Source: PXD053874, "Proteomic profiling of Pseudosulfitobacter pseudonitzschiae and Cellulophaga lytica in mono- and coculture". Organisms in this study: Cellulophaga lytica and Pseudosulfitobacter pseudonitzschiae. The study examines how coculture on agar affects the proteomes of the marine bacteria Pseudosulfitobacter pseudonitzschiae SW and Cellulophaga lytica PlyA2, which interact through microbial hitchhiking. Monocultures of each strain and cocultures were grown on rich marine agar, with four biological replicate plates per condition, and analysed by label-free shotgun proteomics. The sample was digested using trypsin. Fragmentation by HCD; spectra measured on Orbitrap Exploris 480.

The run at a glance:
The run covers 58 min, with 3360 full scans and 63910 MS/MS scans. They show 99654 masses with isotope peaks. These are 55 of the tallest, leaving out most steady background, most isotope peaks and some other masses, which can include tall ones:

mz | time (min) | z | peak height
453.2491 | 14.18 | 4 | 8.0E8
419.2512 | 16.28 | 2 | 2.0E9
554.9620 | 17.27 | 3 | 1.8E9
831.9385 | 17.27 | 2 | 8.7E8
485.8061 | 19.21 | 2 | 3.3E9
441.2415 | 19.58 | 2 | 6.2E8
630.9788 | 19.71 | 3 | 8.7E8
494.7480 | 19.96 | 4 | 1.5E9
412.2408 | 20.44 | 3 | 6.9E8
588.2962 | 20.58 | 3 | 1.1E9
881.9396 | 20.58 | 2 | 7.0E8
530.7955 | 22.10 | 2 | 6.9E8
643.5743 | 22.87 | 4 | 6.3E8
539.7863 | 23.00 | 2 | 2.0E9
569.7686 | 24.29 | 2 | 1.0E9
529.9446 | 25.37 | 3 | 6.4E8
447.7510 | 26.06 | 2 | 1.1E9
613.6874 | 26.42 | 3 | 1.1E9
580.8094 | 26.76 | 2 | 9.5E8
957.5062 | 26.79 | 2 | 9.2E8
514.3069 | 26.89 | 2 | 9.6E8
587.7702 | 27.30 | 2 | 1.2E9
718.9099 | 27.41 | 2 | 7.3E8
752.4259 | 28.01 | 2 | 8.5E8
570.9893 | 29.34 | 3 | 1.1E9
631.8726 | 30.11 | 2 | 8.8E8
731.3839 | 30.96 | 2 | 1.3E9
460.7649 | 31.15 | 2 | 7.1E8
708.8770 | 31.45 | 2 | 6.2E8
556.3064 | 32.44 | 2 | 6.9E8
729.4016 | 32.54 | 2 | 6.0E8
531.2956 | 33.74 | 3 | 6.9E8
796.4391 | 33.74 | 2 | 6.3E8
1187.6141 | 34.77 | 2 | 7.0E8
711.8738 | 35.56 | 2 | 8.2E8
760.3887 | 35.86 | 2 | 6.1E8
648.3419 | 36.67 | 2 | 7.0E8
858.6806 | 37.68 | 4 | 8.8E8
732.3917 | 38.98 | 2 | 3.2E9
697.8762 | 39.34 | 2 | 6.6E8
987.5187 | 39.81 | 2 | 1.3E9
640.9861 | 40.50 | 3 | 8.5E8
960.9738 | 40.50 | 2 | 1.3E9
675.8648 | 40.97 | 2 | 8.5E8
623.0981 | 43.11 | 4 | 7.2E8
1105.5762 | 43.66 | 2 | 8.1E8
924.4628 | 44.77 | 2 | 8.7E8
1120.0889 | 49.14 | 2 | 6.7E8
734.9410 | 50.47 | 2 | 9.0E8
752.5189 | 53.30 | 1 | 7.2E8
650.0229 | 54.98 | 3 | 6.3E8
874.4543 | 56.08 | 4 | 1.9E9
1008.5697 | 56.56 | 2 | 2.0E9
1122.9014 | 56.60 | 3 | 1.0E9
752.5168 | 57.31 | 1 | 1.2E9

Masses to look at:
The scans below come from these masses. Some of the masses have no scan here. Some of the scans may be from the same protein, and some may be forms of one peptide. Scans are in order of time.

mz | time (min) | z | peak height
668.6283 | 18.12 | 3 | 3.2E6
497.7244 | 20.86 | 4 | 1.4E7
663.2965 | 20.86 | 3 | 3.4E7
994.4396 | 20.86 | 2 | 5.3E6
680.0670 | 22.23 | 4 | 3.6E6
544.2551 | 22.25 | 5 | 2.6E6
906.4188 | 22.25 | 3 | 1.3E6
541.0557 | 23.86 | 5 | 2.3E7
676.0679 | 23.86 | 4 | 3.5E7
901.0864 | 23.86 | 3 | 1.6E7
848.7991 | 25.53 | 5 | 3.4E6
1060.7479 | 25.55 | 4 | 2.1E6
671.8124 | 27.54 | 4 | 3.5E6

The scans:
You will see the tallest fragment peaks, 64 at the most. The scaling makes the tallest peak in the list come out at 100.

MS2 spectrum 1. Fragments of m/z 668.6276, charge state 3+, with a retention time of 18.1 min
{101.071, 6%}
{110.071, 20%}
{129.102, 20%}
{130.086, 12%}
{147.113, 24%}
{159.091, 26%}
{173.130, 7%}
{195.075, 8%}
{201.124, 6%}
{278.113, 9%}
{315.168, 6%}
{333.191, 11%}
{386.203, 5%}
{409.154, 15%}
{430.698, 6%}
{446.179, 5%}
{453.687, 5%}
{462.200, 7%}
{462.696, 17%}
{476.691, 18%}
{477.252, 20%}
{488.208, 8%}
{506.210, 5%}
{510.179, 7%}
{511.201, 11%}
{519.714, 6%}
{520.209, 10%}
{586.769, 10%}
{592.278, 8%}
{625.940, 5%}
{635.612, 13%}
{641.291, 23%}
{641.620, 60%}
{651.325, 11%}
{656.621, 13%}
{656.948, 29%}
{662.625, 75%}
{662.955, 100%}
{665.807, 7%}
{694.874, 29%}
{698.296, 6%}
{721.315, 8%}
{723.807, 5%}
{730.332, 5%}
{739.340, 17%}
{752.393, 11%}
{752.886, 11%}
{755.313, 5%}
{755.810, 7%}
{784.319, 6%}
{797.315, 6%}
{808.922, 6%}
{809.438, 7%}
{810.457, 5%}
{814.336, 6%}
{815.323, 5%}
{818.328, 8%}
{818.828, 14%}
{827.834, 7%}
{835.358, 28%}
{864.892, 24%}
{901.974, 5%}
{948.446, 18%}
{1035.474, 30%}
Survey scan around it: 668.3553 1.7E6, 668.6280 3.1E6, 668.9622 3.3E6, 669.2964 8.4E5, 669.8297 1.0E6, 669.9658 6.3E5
Best candidate: QM[Oxidation]GGHFGTHSLNEDGSWK
Confidence: confident
Peak labels:
662.96  precursor-NH3 3+
662.63  precursor-H2O 3+
1035.47  y9
835.36  y7
159.09  imm W
864.89  y16 2+
147.11  y1
129.10  y1-H2O
110.07  imm H
477.25  y4
948.45  y8
476.69  b9-NH3 2+
739.34  y13 2+
130.09  y1-NH3
333.19  y2
586.77  y10 2+
520.21  b10-NH3 2+
818.33  y7-NH3
721.32  y6
592.28  y5
755.81  b14-NH3 2+
173.13  internal-SL-CO
827.83  b16-NH3 2+
665.81  y12 2+
510.18  b5-NH3
201.12  internal-SL
101.07  a1
519.71  b10-H2O 2+
784.32  b15-NH3 2+
315.17  internal-SLN
698.30  b13-NH3 2+
814.34  b8-H2O
755.31  b14-H2O 2+
815.32  b8-NH3
625.94  y17 3+
730.33  y13-H2O 2+

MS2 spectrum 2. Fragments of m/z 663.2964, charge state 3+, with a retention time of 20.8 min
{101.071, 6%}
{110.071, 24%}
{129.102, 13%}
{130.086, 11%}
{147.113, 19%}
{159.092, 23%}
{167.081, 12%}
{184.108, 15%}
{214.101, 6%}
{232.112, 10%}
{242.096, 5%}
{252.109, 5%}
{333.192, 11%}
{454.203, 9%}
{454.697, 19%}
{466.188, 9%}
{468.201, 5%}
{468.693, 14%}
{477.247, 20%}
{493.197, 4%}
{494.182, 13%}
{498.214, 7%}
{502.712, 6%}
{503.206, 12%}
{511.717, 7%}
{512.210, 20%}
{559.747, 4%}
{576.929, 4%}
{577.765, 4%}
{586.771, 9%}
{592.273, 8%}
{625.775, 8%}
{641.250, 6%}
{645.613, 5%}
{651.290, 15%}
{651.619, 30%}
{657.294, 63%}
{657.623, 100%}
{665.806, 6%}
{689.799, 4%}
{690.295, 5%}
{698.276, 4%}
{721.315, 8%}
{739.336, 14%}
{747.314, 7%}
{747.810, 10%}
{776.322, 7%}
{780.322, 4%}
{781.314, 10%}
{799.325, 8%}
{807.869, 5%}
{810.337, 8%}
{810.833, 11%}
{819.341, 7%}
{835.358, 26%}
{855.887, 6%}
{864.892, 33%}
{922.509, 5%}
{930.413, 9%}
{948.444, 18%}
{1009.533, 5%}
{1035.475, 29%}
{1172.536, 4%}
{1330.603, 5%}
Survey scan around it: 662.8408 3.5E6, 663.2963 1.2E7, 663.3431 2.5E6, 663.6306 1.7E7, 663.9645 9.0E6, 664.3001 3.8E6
Compared with scan 1, this peptide measures about 15.99 Da lighter. Recurring here: scan 1's y6, y7, y8, y9, y10 2+, y12 2+, y13 2+ and y16 2+.
Best candidate: QMGGHFGTHSLNEDGSWK
Confidence: confident
Peak labels:
657.62  precursor-NH3 3+
657.29  precursor-H2O 3+
864.89  y16 2+
1035.48  y9
835.36  y7
110.07  imm H
159.09  imm W
477.25  y4
512.21  b10-NH3 2+
147.11  y1
948.44  y8
468.69  b9-NH3 2+
739.34  y13 2+
129.10  y1-H2O
494.18  b5-NH3
333.19  y2
130.09  y1-NH3
232.11  a2
747.81  b14-NH3 2+
930.41  y17 2+
586.77  y10 2+
592.27  y5
625.78  b12-NH3 2+
799.33  b8-NH3
721.32  y6
776.32  b15-NH3 2+
511.72  b10-H2O 2+
819.34  b16-H2O 2+
747.31  b14-H2O 2+
855.89  y16-H2O 2+
101.07  a1
665.81  y12 2+
641.25  b6-NH3
690.30  b13-NH3 2+
807.87  y14 2+
468.20  b9-H2O 2+
252.11  internal-GGH
1330.60  y12
242.10  b2-H2O
689.80  b13-H2O 2+
493.20  b5-H2O
698.28  b7-NH3
1172.54  y10
576.93  y16 3+
577.77  y10-H2O 2+

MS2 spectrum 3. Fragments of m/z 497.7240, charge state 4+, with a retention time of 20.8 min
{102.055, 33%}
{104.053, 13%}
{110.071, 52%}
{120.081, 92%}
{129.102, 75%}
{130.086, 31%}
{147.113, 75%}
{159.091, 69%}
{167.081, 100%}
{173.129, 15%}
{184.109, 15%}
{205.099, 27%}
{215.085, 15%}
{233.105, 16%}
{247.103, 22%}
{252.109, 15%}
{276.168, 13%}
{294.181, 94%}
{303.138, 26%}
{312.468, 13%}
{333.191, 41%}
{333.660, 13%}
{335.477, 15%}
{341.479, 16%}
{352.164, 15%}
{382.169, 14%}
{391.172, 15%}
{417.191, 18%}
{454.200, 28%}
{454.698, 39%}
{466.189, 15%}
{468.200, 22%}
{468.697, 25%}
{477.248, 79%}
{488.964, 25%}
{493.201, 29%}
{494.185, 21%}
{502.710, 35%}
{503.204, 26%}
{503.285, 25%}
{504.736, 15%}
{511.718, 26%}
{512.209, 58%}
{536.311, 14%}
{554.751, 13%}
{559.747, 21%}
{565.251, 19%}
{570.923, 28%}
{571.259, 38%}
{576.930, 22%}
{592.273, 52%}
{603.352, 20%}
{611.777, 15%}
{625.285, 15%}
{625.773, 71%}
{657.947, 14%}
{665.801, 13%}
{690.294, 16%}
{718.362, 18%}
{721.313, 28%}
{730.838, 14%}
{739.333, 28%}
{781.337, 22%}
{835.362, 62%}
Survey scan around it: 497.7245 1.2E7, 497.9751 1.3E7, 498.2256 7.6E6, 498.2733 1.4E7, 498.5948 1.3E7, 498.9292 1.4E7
The same neutral mass as scan 2, in a different charge state and at about the same time. Shared peaks include scan 2's y2, y4, y5, y6, y7, y12 2+, y13 2+ and y16 3+.
Best candidate: QMGGHFGTHSLNEDGSWK
Confidence: confident
Peak labels:
120.08  imm F
477.25  y4
147.11  y1
129.10  y1-H2O
625.77  b12-NH3 2+
159.09  imm W
835.36  y7
512.21  b10-NH3 2+
110.07  imm H
592.27  y5
333.19  y2
102.06  imm E
130.09  y1-NH3
493.20  b5-H2O
739.33  y13 2+
721.31  y6
205.10  internal-FG
511.72  b10-H2O 2+
468.70  b9-NH3 2+
468.20  b9-H2O 2+
576.93  y16 3+
247.10  b5-H2O 2+
494.19  b5-NH3
690.29  b13-NH3 2+
252.11  internal-GGH
625.29  b12-H2O 2+
730.84  y13-NH3 2+
104.05  imm M
665.80  y12 2+

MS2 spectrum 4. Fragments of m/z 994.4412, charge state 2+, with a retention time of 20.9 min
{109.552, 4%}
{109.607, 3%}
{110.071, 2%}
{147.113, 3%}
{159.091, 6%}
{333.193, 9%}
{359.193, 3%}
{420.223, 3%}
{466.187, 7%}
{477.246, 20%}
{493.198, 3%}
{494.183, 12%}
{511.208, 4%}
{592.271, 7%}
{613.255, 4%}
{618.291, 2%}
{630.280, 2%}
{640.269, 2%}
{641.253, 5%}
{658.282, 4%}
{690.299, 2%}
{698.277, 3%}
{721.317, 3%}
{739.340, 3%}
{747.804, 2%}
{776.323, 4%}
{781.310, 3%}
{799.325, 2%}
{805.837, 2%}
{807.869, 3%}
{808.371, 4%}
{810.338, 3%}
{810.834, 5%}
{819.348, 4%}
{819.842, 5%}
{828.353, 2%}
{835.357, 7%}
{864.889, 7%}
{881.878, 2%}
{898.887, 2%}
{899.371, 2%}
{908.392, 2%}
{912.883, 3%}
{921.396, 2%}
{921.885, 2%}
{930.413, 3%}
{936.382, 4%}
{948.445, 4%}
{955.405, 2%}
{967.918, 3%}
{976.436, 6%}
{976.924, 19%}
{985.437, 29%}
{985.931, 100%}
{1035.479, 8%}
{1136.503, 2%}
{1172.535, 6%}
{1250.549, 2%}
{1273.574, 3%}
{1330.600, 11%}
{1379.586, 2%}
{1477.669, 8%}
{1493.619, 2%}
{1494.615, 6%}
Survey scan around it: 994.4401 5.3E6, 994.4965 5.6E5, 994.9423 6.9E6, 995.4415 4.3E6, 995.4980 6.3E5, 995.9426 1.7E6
The same neutral mass as scan 2, at another charge and at about the same time. Shared peaks include scan 2's y8, y9, y10, y12, y13 2+, y14 2+, y16 2+ and y17 2+.
Best candidate: QMGGHFGTHSLNEDGSWK
Confidence: confident
Peak labels:
985.93  precursor-NH3 2+
985.44  precursor-H2O 2+
477.25  y4
494.18  b5-NH3
1330.60  y12
333.19  y2
1477.67  y13
1035.48  y9
592.27  y5
864.89  y16 2+
835.36  y7
1494.62  b14-NH3
1172.54  y10
159.09  imm W
819.84  b16-NH3 2+
641.25  b6-NH3
948.45  y8
808.37  y14 2+ iso1
658.28  b6
511.21  b5
776.32  b15-NH3 2+
936.38  b9-NH3
819.35  b16-H2O 2+
721.32  y6
147.11  y1
930.41  y17 2+
912.88  b17-NH3 2+
807.87  y14 2+
420.22  y3
1273.57  y11
493.20  b5-H2O
739.34  y13 2+
698.28  b7-NH3
630.28  a6
747.80  b14-NH3 2+
799.33  b8-NH3
110.07  imm H
1136.50  b11-NH3
640.27  b6-H2O
1250.55  b12-NH3
921.40  b17 2+
1379.59  b13-NH3
1493.62  b14-H2O
690.30  b13-NH3 2+
828.35  b16 2+

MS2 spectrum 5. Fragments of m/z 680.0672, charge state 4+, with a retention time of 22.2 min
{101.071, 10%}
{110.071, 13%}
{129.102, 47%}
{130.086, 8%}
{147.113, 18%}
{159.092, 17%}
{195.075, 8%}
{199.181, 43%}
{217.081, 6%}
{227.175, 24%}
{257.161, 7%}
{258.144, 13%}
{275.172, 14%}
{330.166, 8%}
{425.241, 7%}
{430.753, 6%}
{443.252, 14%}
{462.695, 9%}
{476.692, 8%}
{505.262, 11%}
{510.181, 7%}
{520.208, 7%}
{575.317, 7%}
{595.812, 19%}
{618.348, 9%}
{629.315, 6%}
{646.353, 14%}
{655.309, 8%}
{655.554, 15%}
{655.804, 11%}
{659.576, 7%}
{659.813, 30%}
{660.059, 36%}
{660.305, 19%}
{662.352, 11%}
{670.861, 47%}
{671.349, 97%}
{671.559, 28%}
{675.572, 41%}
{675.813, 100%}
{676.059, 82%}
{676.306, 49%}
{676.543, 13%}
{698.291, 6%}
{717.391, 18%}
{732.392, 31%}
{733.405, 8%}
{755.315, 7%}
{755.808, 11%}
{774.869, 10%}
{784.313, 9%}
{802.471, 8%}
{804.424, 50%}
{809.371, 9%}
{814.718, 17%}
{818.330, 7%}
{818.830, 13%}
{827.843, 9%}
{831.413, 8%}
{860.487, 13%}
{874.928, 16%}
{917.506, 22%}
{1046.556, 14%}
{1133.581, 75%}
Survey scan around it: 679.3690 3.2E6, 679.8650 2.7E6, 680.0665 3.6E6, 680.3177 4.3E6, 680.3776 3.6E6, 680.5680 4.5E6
Best candidate: QM[Oxidation]GGHFGTHSLNEDGSWKNLTEQK
Confidence: confident
Peak labels:
675.81  precursor-NH3 4+
676.06  precursor-NH3 4+ iso1
1133.58  y9
676.31  precursor-NH3 4+ iso2
129.10  y1-H2O
675.57  precursor-H2O 4+
732.39  y6
595.81  y10 2+
147.11  y1
814.72  y22 3+
159.09  imm W
874.93  y15 2+
1046.56  y8
275.17  y2
258.14  y2-NH3
110.07  imm H
860.49  y7
505.26  y4
755.81  b14-NH3 2+
774.87  y13 2+
101.07  a1
827.84  b16-NH3 2+
618.35  y5
784.31  b15-NH3 2+
476.69  b9-NH3 2+
831.41  y14 2+
130.09  y1-NH3
520.21  b10-NH3 2+
755.32  b14-H2O 2+
510.18  b5-NH3
257.16  y2-H2O
698.29  b13-NH3 2+
629.32  y16 3+
430.75  y7 2+

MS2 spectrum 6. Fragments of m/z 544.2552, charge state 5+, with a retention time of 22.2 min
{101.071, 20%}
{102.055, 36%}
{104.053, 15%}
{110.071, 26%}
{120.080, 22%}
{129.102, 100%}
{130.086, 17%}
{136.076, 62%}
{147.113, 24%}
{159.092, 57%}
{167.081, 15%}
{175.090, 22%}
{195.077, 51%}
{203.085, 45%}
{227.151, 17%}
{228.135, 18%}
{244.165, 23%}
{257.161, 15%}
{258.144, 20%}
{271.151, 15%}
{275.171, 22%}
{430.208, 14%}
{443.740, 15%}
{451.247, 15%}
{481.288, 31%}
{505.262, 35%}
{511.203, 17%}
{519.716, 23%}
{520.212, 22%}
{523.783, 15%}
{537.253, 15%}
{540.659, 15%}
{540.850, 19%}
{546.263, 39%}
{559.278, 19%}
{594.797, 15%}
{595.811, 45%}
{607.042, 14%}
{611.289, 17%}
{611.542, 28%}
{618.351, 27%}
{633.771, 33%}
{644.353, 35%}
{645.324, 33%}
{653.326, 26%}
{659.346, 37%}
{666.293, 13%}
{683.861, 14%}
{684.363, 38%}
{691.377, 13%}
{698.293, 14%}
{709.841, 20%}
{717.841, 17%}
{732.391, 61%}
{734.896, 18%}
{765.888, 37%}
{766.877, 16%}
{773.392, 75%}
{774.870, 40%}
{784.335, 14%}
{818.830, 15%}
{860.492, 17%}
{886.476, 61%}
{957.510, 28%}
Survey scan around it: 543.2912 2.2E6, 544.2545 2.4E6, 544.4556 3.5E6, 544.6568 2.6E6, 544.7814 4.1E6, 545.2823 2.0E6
The same neutral mass as scan 5, in a different charge state and at about the same time. Shared peaks include scan 5's y1, y2, y4, y5, y6, y7, y10 2+ and y13 2+.
Best candidate: QM[Oxidation]GGHFGTHSLNEDGSWKNLTEQK
Confidence: fairly confident
Peak labels:
129.10  y1-H2O
732.39  y6
159.09  imm W
595.81  y10 2+
774.87  y13 2+
102.06  imm E
505.26  y4
633.77  b12-NH3 2+
618.35  y5
653.33  y11 2+
110.07  imm H
147.11  y1
519.72  b10-H2O 2+
275.17  y2
120.08  imm F
520.21  b10-NH3 2+
101.07  a1
258.14  y2-NH3
540.85  precursor-NH3 5+
860.49  y7
717.84  y12 2+
130.09  y1-NH3
540.66  precursor-H2O 5+
523.78  y8 2+
104.05  imm M
257.16  y2-H2O
698.29  b13-NH3 2+
Probable second peptide in the scan: MALNLNEQR, 2+, precursor 544.78. Ions: b2 203.09, y4 546.26, y5 659.35, y6 773.39, y7 886.48, y8 957.51

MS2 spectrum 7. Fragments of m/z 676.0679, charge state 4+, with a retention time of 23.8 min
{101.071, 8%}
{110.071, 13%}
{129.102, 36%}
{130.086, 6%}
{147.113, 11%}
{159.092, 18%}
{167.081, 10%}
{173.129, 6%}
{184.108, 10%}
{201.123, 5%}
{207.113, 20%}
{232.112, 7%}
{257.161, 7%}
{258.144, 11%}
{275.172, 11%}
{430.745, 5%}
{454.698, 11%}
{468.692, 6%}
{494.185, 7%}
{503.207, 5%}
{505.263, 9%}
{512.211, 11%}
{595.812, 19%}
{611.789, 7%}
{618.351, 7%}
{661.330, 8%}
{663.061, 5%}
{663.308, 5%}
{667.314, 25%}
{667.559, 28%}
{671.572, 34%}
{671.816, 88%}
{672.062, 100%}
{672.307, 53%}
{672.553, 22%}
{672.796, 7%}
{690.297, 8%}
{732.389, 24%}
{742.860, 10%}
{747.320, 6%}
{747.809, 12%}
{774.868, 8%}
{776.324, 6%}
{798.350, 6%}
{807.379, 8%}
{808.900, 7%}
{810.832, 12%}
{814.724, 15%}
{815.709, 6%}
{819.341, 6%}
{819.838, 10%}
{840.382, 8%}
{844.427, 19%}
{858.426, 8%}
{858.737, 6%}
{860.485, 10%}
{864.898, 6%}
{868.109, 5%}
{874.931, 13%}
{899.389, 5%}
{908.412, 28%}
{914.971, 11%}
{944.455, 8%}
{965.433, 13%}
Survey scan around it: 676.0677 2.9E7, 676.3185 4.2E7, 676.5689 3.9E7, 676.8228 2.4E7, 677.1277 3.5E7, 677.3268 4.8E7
Relative to scan 6, this peptide measures about 16.00 Da lighter. Recurring here: that scan's y1, y2, y4, y5, y6, y7, y10 2+ and y13 2+.
Best candidate: QMGGHFGTHSLNEDGSWKNLTEQK
Confidence: fairly confident
Peak labels:
672.06  precursor-NH3 4+ iso1
671.82  precursor-NH3 4+
672.31  precursor-NH3 4+ iso2
129.10  y1-H2O
732.39  y6
672.55  precursor-NH3 4+ iso3
595.81  y10 2+
159.09  imm W
814.72  y22 3+
110.07  imm H
874.93  y15 2+
747.81  b14-NH3 2+
147.11  y1
275.17  y2
512.21  b10-NH3 2+
258.14  y2-NH3
860.49  y7
819.84  b16-NH3 2+
505.26  y4
101.07  a1
690.30  b13-NH3 2+
774.87  y13 2+
618.35  y5
232.11  a2
494.19  b5-NH3
257.16  y2-H2O
468.69  b9-NH3 2+
776.32  b15-NH3 2+
173.13  internal-SL-CO
130.09  y1-NH3
747.32  b14-H2O 2+
819.34  b16-H2O 2+
201.12  internal-SL
430.75  y7 2+

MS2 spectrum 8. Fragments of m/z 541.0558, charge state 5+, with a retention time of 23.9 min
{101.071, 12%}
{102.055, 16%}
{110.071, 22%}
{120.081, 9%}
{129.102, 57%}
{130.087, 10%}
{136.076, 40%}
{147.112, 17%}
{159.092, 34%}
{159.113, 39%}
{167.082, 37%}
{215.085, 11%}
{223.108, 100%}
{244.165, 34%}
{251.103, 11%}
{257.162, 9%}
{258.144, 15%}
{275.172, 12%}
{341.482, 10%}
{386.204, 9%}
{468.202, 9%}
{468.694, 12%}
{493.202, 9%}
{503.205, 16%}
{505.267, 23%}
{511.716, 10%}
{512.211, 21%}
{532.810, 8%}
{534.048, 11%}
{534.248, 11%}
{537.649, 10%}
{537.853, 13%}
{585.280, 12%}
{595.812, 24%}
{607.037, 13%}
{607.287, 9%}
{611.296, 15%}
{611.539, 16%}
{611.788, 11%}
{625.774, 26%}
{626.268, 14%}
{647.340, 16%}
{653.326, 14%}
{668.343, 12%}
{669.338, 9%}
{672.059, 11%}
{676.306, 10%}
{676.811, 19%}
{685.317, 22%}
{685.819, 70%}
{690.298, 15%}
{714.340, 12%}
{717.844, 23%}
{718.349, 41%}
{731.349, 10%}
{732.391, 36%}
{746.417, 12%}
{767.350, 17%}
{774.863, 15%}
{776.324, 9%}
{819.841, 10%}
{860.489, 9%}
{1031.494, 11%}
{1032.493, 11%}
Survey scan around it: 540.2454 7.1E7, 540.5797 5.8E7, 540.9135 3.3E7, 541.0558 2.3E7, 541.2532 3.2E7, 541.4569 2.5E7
Same neutral mass as scan 7, in a different charge state and at about the same time. Recurring here: that scan's y1, y2, y4, y6, y7, y10 2+ and y13 2+.
Best candidate: QMGGHFGTHSLNEDGSWKNLTEQK
Confidence: fairly confident
Peak labels:
129.10  y1-H2O
732.39  y6
159.09  imm W
625.77  b12-NH3 2+
595.81  y10 2+
717.84  y12 2+
505.27  y4
110.07  imm H
512.21  b10-NH3 2+
147.11  y1
102.06  imm E
774.86  y13 2+
690.30  b13-NH3 2+
258.14  y2-NH3
653.33  y11 2+
537.85  precursor-NH3 5+ iso1
468.69  b9-NH3 2+
101.07  a1
275.17  y2
511.72  b10-H2O 2+
819.84  b16-NH3 2+
537.65  precursor-NH3 5+
130.09  y1-NH3
386.20  y3-H2O
468.20  b9-H2O 2+
257.16  y2-H2O
120.08  imm F
776.32  b15-NH3 2+
860.49  y7
493.20  b5-H2O

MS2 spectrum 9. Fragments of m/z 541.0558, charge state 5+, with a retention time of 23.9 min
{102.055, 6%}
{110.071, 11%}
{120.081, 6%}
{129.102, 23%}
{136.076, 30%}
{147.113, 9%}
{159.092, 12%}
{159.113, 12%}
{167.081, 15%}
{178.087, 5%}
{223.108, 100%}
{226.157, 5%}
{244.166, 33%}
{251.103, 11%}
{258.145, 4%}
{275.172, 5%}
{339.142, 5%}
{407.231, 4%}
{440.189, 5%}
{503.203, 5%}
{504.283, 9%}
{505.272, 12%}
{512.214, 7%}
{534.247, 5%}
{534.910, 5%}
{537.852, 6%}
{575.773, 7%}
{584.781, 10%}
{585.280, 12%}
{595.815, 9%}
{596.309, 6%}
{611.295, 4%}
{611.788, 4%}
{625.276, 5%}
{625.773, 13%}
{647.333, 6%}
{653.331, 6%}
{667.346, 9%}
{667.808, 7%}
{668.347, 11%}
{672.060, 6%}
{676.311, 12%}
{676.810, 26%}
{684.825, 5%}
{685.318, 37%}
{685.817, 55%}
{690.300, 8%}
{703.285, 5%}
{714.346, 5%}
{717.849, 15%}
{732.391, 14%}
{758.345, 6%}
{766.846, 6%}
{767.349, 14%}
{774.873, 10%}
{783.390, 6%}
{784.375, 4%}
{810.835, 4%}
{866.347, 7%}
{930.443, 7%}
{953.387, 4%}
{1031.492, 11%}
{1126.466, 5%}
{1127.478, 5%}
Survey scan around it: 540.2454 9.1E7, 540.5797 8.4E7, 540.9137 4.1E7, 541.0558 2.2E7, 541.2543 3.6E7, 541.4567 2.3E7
Same precursor as scan 8 and at about the same time. The peaks in common include that scan's y1, y2, y4, y6, y10 2+, y11 2+, y12 2+ and y13 2+.
Best candidate: QMGGHFGTHSLNEDGSWKNLTEQK
Confidence: fairly confident
Peak labels:
129.10  y1-H2O
717.85  y12 2+
732.39  y6
625.77  b12-NH3 2+
505.27  y4
159.09  imm W
110.07  imm H
774.87  y13 2+
595.82  y10 2+
147.11  y1
690.30  b13-NH3 2+
512.21  b10-NH3 2+
653.33  y11 2+
102.06  imm E
120.08  imm F
275.17  y2
625.28  b12-H2O 2+
258.15  y2-NH3

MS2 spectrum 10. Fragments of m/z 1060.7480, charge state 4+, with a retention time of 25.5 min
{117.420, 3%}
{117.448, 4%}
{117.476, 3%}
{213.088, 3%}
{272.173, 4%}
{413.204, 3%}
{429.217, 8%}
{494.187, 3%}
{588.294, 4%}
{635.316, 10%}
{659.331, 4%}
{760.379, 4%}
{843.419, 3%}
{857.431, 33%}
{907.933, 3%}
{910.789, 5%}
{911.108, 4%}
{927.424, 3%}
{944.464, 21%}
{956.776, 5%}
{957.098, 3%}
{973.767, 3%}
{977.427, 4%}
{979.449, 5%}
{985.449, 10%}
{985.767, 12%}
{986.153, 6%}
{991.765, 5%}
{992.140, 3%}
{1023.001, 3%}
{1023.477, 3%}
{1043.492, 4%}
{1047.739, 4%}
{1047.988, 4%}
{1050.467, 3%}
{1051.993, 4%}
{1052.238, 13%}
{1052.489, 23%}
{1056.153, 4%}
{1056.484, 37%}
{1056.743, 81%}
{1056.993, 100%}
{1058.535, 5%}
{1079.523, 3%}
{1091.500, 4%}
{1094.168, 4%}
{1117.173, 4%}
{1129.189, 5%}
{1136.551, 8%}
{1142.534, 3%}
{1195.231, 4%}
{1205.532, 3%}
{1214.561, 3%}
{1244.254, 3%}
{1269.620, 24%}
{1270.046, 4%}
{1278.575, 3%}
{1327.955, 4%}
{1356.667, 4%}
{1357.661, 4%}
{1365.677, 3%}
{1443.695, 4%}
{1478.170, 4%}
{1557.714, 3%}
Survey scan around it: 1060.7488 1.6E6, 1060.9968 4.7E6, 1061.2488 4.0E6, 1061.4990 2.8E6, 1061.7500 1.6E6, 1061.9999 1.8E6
Best candidate: QMGGHFGTHSLNEDGSWKNLTEQKNSSPDISPTAGQMPR
Confidence: fairly confident
Peak labels:
1056.99  precursor-NH3 4+ iso2
1056.74  precursor-NH3 4+ iso1
1056.48  precursor-NH3 4+
857.43  y8
1269.62  y12
944.46  y9
635.32  y12 2+
429.22  y8 2+
588.29  y5
1443.70  y14
1357.66  y13 iso1
1356.67  y13
659.33  y6
272.17  y2
760.38  y7
843.42  y16 2+
1023.48  b28 3+
413.20  internal-SPDI
1205.53  b22-NH3 2+
494.19  b5-NH3

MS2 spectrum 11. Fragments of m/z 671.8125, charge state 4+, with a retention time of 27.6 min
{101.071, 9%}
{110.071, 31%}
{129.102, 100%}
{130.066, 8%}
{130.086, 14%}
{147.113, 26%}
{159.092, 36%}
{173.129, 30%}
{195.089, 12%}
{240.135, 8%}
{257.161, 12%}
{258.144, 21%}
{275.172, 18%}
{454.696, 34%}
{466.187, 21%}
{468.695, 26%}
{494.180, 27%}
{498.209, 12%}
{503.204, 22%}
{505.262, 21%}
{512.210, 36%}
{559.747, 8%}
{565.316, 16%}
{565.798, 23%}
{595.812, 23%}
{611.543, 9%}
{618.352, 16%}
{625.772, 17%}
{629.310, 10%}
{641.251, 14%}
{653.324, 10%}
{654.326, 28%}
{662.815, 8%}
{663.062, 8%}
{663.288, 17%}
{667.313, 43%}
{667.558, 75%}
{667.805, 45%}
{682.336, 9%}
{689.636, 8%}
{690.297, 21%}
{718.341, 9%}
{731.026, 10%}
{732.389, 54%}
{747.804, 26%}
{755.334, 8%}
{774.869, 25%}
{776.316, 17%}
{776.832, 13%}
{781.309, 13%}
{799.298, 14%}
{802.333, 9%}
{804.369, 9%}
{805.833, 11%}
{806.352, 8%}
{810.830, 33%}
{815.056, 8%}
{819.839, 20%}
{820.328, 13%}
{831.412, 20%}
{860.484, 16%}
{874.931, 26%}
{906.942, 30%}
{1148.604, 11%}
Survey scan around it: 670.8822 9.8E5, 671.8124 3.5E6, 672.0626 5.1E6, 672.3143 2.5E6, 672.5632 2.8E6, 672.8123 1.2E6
Against scan 7, the neutral mass is about 17.02 Da lighter. The peaks in common include scan 7's y2, y4, y5, y6, y7, y10 2+, y13 2+ and y15 2+.
Best candidate: [Gln->pyro-Glu]-QMGGHFGTHSLNEDGSWKNLTEQK
Confidence: confident
Peak labels:
129.10  y1-H2O
667.56  precursor-NH3 4+
732.39  y6
667.81  precursor-NH3 4+ iso1
667.31  precursor-H2O 4+
512.21  b10 2+
159.09  imm W
810.83  b16-H2O 2+
110.07  imm H
494.18  b5
147.11  y1
874.93  y15 2+
747.80  b14 2+
468.70  b9 2+
774.87  y13 2+
595.81  y10 2+
503.20  b10-H2O 2+
258.14  y2-NH3
505.26  y4
690.30  b13 2+
466.19  a5
819.84  b16 2+
831.41  y14 2+
275.17  y2
776.32  b15 2+
625.77  b12 2+
860.48  y7
618.35  y5
130.09  y1-NH3
641.25  b6
781.31  b8-H2O
257.16  y2-H2O
195.09  internal-GH
653.32  y11 2+
629.31  y16 3+
731.03  y19 3+
101.07  imm Q
689.64  b19 3+
559.75  b11-H2O 2+

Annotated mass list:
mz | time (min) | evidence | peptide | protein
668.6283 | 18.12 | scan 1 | QM[Oxidation]GGHFGTHSLNEDGSWK | 3-methyl-2-oxobutanoate dehydrogenase (2-methylpropanoyl-transferring) (F0RB19)
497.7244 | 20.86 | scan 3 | QMGGHFGTHSLNEDGSWK | 3-methyl-2-oxobutanoate dehydrogenase (2-methylpropanoyl-transferring) (F0RB19)
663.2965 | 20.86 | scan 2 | QMGGHFGTHSLNEDGSWK | 3-methyl-2-oxobutanoate dehydrogenase (2-methylpropanoyl-transferring) (F0RB19)
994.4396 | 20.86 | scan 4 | QMGGHFGTHSLNEDGSWK | 3-methyl-2-oxobutanoate dehydrogenase (2-methylpropanoyl-transferring) (F0RB19)
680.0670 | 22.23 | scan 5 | QM[Oxidation]GGHFGTHSLNEDGSWKNLTEQK | 3-methyl-2-oxobutanoate dehydrogenase (2-methylpropanoyl-transferring) (F0RB19)
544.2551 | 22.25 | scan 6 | QM[Oxidation]GGHFGTHSLNEDGSWKNLTEQK | 3-methyl-2-oxobutanoate dehydrogenase (2-methylpropanoyl-transferring) (F0RB19)
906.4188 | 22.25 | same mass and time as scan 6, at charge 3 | QM[Oxidation]GGHFGTHSLNEDGSWKNLTEQK | 3-methyl-2-oxobutanoate dehydrogenase (2-methylpropanoyl-transferring) (F0RB19)
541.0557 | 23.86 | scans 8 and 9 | QMGGHFGTHSLNEDGSWKNLTEQK | 3-methyl-2-oxobutanoate dehydrogenase (2-methylpropanoyl-transferring) (F0RB19)
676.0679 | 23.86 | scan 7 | QMGGHFGTHSLNEDGSWKNLTEQK | 3-methyl-2-oxobutanoate dehydrogenase (2-methylpropanoyl-transferring) (F0RB19)
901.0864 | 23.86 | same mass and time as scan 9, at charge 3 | QMGGHFGTHSLNEDGSWKNLTEQK | 3-methyl-2-oxobutanoate dehydrogenase (2-methylpropanoyl-transferring) (F0RB19)
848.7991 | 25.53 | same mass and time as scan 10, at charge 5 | QMGGHFGTHSLNEDGSWKNLTEQKNSSPDISPTAGQMPR | 3-methyl-2-oxobutanoate dehydrogenase (2-methylpropanoyl-transferring) (F0RB19)
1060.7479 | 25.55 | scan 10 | QMGGHFGTHSLNEDGSWKNLTEQKNSSPDISPTAGQMPR | 3-methyl-2-oxobutanoate dehydrogenase (2-methylpropanoyl-transferring) (F0RB19)
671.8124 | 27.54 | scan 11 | [Gln->pyro-Glu]-QMGGHFGTHSLNEDGSWKNLTEQK | 3-methyl-2-oxobutanoate dehydrogenase (2-methylpropanoyl-transferring) (F0RB19)

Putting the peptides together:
- Scans 1, 2, 3, 4, 5, 6, 7, 8, 9, 10 and 11: 3 peptides of 3-methyl-2-oxobutanoate dehydrogenase (2-methylpropanoyl-transferring) (Celly_2779, F0RB19). These scans cover residues 113-151 of its 803 residues.